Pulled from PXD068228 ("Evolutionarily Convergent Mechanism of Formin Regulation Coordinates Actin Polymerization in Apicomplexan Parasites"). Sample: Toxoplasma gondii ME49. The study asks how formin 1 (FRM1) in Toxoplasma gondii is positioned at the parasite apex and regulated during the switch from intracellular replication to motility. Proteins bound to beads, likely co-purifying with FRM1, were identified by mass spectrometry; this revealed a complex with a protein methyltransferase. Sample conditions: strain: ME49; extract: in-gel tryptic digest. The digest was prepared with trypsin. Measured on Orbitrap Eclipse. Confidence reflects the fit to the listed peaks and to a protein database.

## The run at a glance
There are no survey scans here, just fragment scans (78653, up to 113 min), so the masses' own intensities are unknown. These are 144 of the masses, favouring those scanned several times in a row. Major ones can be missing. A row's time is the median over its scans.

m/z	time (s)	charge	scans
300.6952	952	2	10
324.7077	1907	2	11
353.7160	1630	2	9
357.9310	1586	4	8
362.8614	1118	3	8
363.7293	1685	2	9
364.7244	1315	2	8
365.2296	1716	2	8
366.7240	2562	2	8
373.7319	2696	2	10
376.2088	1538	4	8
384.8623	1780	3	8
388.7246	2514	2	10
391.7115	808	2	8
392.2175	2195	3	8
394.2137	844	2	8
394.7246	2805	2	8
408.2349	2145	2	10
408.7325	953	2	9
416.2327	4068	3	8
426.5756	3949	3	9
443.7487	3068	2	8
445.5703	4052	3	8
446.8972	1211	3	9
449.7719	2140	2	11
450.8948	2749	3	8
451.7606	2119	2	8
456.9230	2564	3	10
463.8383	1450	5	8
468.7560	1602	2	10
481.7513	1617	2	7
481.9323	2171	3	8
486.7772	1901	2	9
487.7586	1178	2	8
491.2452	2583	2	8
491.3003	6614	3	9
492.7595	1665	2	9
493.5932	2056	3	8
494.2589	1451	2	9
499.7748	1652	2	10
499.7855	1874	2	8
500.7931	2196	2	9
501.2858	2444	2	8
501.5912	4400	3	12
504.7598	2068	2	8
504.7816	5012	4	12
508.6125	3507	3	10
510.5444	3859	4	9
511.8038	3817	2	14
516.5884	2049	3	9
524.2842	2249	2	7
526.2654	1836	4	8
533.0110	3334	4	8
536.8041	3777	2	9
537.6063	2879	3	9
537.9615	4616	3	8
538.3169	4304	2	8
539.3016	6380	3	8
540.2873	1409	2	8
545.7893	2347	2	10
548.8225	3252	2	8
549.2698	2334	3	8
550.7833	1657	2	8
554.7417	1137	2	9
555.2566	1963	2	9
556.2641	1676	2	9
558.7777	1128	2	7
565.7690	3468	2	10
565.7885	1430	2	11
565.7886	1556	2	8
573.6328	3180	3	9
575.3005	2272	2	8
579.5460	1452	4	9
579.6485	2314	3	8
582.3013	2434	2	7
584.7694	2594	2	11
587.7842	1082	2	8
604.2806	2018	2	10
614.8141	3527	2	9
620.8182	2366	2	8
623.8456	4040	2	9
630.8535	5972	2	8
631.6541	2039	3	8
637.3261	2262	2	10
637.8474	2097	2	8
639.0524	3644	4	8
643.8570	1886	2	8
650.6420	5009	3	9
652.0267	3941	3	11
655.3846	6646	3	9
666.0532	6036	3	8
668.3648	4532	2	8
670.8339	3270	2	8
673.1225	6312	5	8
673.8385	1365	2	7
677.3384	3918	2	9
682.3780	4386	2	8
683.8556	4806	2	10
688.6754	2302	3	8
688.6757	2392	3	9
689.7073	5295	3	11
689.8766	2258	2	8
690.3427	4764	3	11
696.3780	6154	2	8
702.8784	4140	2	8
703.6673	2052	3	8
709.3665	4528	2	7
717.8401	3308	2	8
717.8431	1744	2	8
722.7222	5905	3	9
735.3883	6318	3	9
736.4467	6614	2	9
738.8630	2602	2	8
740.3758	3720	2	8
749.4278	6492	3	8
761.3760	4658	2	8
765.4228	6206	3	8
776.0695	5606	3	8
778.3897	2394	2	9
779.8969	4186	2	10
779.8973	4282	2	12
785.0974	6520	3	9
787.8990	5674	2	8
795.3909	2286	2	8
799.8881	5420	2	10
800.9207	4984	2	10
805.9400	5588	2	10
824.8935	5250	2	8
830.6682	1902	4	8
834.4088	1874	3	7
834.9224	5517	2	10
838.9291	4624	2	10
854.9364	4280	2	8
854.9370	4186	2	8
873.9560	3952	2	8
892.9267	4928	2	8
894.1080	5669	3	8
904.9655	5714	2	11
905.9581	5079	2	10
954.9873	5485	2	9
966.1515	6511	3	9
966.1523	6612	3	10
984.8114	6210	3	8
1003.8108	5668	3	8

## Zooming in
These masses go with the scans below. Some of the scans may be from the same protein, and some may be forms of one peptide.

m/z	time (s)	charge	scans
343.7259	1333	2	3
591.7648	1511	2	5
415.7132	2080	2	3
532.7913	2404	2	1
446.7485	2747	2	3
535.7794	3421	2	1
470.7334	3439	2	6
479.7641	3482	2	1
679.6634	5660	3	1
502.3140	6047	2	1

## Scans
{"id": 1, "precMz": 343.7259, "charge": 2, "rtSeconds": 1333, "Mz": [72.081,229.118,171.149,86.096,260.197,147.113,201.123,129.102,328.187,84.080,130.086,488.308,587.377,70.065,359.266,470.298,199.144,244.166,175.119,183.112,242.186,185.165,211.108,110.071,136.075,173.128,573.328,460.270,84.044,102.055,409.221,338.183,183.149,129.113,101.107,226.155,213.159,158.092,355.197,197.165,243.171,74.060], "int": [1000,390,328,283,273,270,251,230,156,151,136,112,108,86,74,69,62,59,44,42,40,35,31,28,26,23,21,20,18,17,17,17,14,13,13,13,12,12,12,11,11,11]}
Possible sequences: no reliable match

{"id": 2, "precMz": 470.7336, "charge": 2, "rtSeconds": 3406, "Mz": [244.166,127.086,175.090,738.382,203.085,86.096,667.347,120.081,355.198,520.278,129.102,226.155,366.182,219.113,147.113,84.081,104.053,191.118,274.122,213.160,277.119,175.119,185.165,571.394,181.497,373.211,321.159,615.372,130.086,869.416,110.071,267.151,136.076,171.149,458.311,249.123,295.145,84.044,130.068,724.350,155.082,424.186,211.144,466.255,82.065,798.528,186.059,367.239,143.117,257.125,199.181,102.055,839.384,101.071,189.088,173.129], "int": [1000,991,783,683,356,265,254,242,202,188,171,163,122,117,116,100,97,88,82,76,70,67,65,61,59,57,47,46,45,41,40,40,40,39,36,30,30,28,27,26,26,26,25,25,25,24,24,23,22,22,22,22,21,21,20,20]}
Possible sequences:
#1 AMAFFEPK (0.99)
From: Immune mapped protein 2 N-terminal domain-containing protein (TGME49_276930, A0A125YPT5)
Annotated peaks:
y1 147.113
y2 244.166
y3 373.211
y4 520.278
y5 667.347
y6 738.382
y7 869.416
b2 203.085
b3 274.122
y1-H2O 129.102
y1-NH3 130.086
y2-H2O 226.155
y3-H2O 355.198
a2 175.090
internal AF-CO 191.118
internal AF 219.113
internal FE-CO 249.123
internal FF-CO 267.151
internal FE 277.119
internal FF 295.145
internal AFF 366.182
internal FFE 424.186
imm(E-H2O) 84.044
imm(K-NH3) 84.081
imm(E) 102.055
imm(M) 104.053
imm(F) 120.081

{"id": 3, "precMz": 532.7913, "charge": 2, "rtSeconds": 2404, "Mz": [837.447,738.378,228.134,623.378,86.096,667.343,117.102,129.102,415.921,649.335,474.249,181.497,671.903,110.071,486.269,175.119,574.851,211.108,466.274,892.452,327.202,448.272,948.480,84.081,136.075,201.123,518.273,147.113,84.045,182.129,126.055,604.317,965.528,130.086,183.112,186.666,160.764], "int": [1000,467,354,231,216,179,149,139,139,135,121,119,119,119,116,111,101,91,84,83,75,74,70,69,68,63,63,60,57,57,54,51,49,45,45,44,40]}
Possible sequences:
#1 VQVASELYR (0.99)
From: Uncharacterized protein (TGME49_215710, S8EVP9)
Annotated peaks:
y1 175.119
y5 667.343
y6 738.378
y7 837.447
b2 228.134
b3 327.202
y5-H2O 649.335
y8-NH3 948.480
y8-H2O++ 474.249
b2-NH3 211.108
imm(E-H2O) 84.045
imm(L/I) 86.096
imm(Y) 136.075

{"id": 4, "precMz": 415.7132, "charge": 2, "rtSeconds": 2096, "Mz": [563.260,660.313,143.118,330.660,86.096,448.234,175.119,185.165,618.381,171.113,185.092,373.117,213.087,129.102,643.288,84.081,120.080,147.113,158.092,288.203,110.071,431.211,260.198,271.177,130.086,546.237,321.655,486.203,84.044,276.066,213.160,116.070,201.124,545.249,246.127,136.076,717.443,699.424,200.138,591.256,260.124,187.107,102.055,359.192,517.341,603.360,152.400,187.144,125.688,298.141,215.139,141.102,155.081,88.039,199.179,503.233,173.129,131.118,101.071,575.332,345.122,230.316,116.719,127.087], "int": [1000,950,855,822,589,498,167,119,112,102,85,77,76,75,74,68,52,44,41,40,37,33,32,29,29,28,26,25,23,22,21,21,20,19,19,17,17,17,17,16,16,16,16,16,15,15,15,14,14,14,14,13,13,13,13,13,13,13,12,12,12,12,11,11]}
Possible sequences:
#1 GLPDC[Carbamidomethyl]LR (0.99)
From: Immune mapped protein 2 N-terminal domain-containing protein (TGME49_276930, A0A125YPT5)
Annotated peaks:
y1 175.119
y2 288.203
y3 448.234
y4 563.260
y5 660.313
y5++ 330.660
b2 171.113
y1-NH3 158.092
y2-NH3 271.177
y3-NH3 431.211
y4-H2O 545.249
y4-NH3 546.237
y5-NH3 643.288
y5-H2O++ 321.655
a2 143.118
internal PD-CO 185.092
internal PD 213.087
internal DC[Carbamidomethyl] 276.066
internal PDC[Carbamidomethyl] 373.117
internal LPDC[Carbamidomethyl] 486.203
imm(L/I) 86.096
imm(D) 88.039

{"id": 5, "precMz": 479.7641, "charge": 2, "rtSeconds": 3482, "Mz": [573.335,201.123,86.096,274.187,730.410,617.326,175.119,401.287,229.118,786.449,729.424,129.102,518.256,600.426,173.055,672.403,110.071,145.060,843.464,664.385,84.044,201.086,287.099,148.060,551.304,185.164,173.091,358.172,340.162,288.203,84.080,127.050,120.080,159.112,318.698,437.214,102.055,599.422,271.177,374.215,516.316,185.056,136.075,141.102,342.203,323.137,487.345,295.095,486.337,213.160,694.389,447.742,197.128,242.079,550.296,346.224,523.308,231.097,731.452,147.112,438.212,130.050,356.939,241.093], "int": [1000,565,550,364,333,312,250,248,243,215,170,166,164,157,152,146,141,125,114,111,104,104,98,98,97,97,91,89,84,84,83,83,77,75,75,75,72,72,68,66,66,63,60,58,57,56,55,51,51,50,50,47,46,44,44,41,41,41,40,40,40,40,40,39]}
Possible sequences:
#1 DLLVEDVR (0.99)
From: Uncharacterized protein (TGME49_215710, S8EVP9)
Annotated peaks:
y1 175.119
y2 274.187
y4 518.256
y5 617.326
y6 730.410
b2 229.118
b3 342.203
a2 201.123
imm(E-H2O) 84.044
imm(L/I) 86.096
imm(E) 102.055

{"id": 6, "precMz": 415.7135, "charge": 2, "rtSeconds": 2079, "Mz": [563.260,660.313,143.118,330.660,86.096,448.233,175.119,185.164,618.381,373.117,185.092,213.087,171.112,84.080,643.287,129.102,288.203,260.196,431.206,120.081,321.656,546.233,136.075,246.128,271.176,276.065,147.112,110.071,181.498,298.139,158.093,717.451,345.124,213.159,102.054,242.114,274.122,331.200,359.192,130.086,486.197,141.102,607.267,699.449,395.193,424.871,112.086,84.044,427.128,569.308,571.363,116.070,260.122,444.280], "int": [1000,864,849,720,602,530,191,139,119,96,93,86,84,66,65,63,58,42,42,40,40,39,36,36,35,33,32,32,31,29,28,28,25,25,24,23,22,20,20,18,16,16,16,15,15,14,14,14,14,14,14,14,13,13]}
Same precursor as scan 4 and at about the same time. The peaks in common include scan 4's b2, y1, y2, y3, y4, y5 and y5++.
Possible sequences:
#1 GLPDC[Carbamidomethyl]LR (0.99)
From: Immune mapped protein 2 N-terminal domain-containing protein (TGME49_276930, A0A125YPT5)
Annotated peaks:
y1 175.119
y2 288.203
y3 448.233
y4 563.260
y5 660.313
y5++ 330.660
b2 171.112
y1-NH3 158.093
y2-NH3 271.176
y3-NH3 431.206
y4-NH3 546.233
y5-NH3 643.287
y5-H2O++ 321.656
a2 143.118
internal PD-CO 185.092
internal PD 213.087
internal C[Carbamidomethyl]L-CO 246.128
internal C[Carbamidomethyl]L 274.122
internal DC[Carbamidomethyl] 276.065
internal PDC[Carbamidomethyl] 373.117
imm(L/I) 86.096
imm(R-NH3) 112.086

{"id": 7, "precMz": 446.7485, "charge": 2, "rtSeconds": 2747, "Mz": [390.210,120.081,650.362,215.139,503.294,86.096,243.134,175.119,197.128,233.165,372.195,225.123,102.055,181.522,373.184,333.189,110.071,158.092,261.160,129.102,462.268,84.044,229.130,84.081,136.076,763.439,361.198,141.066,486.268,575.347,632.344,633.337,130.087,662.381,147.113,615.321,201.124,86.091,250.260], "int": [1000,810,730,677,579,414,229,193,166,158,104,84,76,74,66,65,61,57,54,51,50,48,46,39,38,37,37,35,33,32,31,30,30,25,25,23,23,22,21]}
Possible sequences:
#1 ELFLGSAR (0.99)
From: Immune mapped protein 2 N-terminal domain-containing protein (TGME49_276930, A0A125YPT5)
Annotated peaks:
y1 175.119
y3 333.189
y6 650.362
y7 763.439
b2 243.134
y1-NH3 158.092
y2-NH3 229.130
y4-NH3 373.184
y5-NH3 486.268
y6-H2O 632.344
y6-NH3 633.337
b2-H2O 225.123
b3-H2O 372.195
a1 102.055
a2 215.139
internal LF-CO 233.165
internal LF 261.160
imm(E-H2O) 84.044
imm(L/I) 86.096
imm(F) 120.081

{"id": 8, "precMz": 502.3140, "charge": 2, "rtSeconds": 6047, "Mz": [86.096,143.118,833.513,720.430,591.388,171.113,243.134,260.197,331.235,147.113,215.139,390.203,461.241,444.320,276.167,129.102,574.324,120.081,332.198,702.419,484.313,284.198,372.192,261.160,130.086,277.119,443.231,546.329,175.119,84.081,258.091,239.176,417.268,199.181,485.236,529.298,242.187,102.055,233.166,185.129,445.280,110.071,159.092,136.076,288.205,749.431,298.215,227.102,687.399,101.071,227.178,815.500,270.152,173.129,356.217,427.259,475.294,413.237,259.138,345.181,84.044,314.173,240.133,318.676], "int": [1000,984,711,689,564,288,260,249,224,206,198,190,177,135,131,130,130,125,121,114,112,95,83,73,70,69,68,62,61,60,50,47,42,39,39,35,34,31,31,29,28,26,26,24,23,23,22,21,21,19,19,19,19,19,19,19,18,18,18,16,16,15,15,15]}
Possible sequences:
#1 GLLEFLALK (0.99)
From: Uncharacterized protein (TGME49_215710, S8EVP9)
Annotated peaks:
y1 147.113
y2 260.197
y3 331.235
y4 444.320
y5 591.388
y6 720.430
y7 833.513
b2 171.113
b3 284.198
b4 413.237
y1-H2O 129.102
y1-NH3 130.086
y2-H2O 242.187
y6-H2O 702.419
y7-H2O 815.500
a2 143.118
internal LA 185.129
internal LL-CO 199.181
internal LE-CO 215.139
internal LL 227.178
internal FL-CO 233.166
internal LE 243.134
internal FL 261.160
internal EF 277.119
internal LAL 298.215
internal FLA 332.198
internal LLE 356.217
internal LEF-H2O 372.192
internal LEF 390.203
internal FLAL 445.280
internal EFLA 461.241
imm(E-H2O) 84.044
imm(K-NH3) 84.081
imm(L/I) 86.096
imm(E) 102.055
imm(F) 120.081

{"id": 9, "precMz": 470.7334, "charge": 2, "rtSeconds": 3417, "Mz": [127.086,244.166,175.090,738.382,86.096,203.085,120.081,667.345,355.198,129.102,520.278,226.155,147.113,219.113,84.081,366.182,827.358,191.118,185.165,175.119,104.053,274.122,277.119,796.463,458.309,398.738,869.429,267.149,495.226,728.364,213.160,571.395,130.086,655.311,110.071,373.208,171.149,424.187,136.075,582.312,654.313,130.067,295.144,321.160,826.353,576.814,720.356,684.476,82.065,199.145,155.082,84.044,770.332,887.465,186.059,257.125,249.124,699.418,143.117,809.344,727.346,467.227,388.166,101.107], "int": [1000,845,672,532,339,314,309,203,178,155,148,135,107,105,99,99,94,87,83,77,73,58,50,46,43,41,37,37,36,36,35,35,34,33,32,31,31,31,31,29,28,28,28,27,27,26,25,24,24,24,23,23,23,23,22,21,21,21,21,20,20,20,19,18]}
The same precursor as scan 2 and at about the same time. The peaks in common include that scan's b3, y1, y2, y3, y4, y5, y6 and y7.
Possible sequences:
#1 AMAFFEPK (0.99)
From: Immune mapped protein 2 N-terminal domain-containing protein (TGME49_276930, A0A125YPT5)
Annotated peaks:
y1 147.113
y2 244.166
y3 373.208
y4 520.278
y5 667.345
y6 738.382
y7 869.429
b2 203.085
b3 274.122
y1-H2O 129.102
y1-NH3 130.086
y2-H2O 226.155
y3-H2O 355.198
a2 175.090
internal AF-CO 191.118
internal AF 219.113
internal FE-CO 249.124
internal FF-CO 267.149
internal FE 277.119
internal FF 295.144
internal AFF 366.182
internal FFE 424.187
internal AFFE 495.226
imm(E-H2O) 84.044
imm(K-NH3) 84.081
imm(K) 101.107
imm(M) 104.053
imm(F) 120.081

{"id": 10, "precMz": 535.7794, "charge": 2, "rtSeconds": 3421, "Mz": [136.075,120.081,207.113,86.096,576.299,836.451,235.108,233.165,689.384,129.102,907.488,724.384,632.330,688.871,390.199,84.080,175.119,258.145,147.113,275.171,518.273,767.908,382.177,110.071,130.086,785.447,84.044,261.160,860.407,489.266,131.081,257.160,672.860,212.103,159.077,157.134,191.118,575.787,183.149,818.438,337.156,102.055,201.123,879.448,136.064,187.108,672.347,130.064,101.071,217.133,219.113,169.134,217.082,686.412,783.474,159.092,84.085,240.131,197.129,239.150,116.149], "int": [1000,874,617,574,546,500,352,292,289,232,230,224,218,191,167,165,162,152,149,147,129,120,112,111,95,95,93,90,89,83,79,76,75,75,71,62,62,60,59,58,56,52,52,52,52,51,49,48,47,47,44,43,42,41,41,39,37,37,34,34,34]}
Possible sequences:
#1 YAFLSVDQK (0.99)
From: Uncharacterized protein (TGME49_215710, S8EVP9)
Annotated peaks:
y1 147.113
y2 275.171
y3 390.199
y4 489.266
y5 576.299
y6 689.384
y7 836.451
y8 907.488
b2 235.108
b3 382.177
y1-H2O 129.102
y1-NH3 130.086
y2-H2O 257.160
y2-NH3 258.145
y7-H2O 818.438
a2 207.113
internal SV 187.108
internal AF-CO 191.118
internal LS 201.123
internal AF 219.113
internal FL-CO 233.165
internal FL 261.160
imm(Q-NH3) 84.044
imm(K-NH3) 84.080
imm(L/I) 86.096
imm(Q) 101.071
imm(F) 120.081
imm(Y) 136.075

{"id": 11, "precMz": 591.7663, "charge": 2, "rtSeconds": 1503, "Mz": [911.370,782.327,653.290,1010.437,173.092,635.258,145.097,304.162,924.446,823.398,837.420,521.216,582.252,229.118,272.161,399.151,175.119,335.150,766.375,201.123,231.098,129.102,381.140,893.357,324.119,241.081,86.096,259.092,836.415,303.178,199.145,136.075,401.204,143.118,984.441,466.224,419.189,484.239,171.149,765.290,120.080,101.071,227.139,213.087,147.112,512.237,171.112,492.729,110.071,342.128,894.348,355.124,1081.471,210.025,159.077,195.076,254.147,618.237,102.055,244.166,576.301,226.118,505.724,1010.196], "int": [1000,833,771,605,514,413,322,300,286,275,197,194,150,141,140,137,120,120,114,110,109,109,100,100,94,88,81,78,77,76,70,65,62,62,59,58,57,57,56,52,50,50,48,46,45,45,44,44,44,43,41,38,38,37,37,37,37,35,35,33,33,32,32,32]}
Possible sequences:
#1 TAVEFNGEC[Carbamidomethyl]R (0.99)
From: Immune mapped protein 2 N-terminal domain-containing protein (TGME49_276930, A0A125YPT5)
Annotated peaks:
y1 175.119
y2 335.150
y4 521.216
y5 635.258
y6 782.327
y7 911.370
y8 1010.437
y8++ 505.724
y9 1081.471
b2 173.092
b3 272.161
b4 401.204
y5-NH3 618.237
y7-H2O 893.357
y7-NH3 894.348
b3-H2O 254.147
a2 145.097
a3 244.166
internal AV-CO 143.118
internal AV 171.112
internal VE-CO 201.123
internal VE 229.118
imm(E) 102.055
imm(F) 120.080

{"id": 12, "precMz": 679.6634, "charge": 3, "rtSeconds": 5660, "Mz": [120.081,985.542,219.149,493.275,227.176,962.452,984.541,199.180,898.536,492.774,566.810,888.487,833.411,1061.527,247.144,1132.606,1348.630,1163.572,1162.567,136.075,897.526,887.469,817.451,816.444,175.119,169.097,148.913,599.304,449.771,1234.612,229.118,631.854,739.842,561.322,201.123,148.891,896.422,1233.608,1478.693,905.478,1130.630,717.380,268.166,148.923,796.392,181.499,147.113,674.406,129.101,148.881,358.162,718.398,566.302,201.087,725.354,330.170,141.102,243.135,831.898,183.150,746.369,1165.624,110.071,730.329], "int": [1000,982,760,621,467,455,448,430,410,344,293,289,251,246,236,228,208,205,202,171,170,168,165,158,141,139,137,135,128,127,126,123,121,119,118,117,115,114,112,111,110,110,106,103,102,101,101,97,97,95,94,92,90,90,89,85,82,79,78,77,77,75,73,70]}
Possible sequences:
#1 FVEALEDATVESFTHWR (0.99)
From: Uncharacterized protein (TGME49_215710, S8EVP9)
Annotated peaks:
y1 175.119
y4 599.304
y5 746.369
y6 833.411
y7 962.452
y8 1061.527
y9 1162.567
y10 1233.608
y11 1348.630
b2 247.144
y12-H2O++ 730.329
a2 219.149
internal LED 358.162
imm(H) 110.071
imm(F) 120.081
y9 isotope 1163.572
y10 isotope 1234.612

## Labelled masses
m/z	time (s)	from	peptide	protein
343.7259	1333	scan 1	not assigned	-
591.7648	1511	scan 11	TAVEFNGEC[Carbamidomethyl]R	Immune mapped protein 2 N-terminal domain-containing protein (A0A125YPT5)
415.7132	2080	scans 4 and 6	GLPDC[Carbamidomethyl]LR	Immune mapped protein 2 N-terminal domain-containing protein (A0A125YPT5)
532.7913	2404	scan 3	VQVASELYR	Uncharacterized protein (S8EVP9)
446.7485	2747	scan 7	ELFLGSAR	Immune mapped protein 2 N-terminal domain-containing protein (A0A125YPT5)
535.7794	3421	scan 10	YAFLSVDQK	Uncharacterized protein (S8EVP9)
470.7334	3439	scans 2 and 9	AMAFFEPK	Immune mapped protein 2 N-terminal domain-containing protein (A0A125YPT5)
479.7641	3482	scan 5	DLLVEDVR	Uncharacterized protein (S8EVP9)
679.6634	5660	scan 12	FVEALEDATVESFTHWR	Uncharacterized protein (S8EVP9)
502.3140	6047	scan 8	GLLEFLALK	Uncharacterized protein (S8EVP9)

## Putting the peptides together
- Scans 2, 4, 6, 7, 9 and 11: 4 peptides of Immune mapped protein 2 N-terminal domain-containing protein (TGME49_276930, A0A125YPT5). These scans cover residues 2-8, 70-77, 115-124 and 181-188 of its 196 residues.
- Scans 3, 5, 8, 10 and 12: 5 peptides of Uncharacterized protein (TGME49_215710, S8EVP9). These scans cover residues 348-373, 676-683, 759-767 and 778-786 of its 810 residues.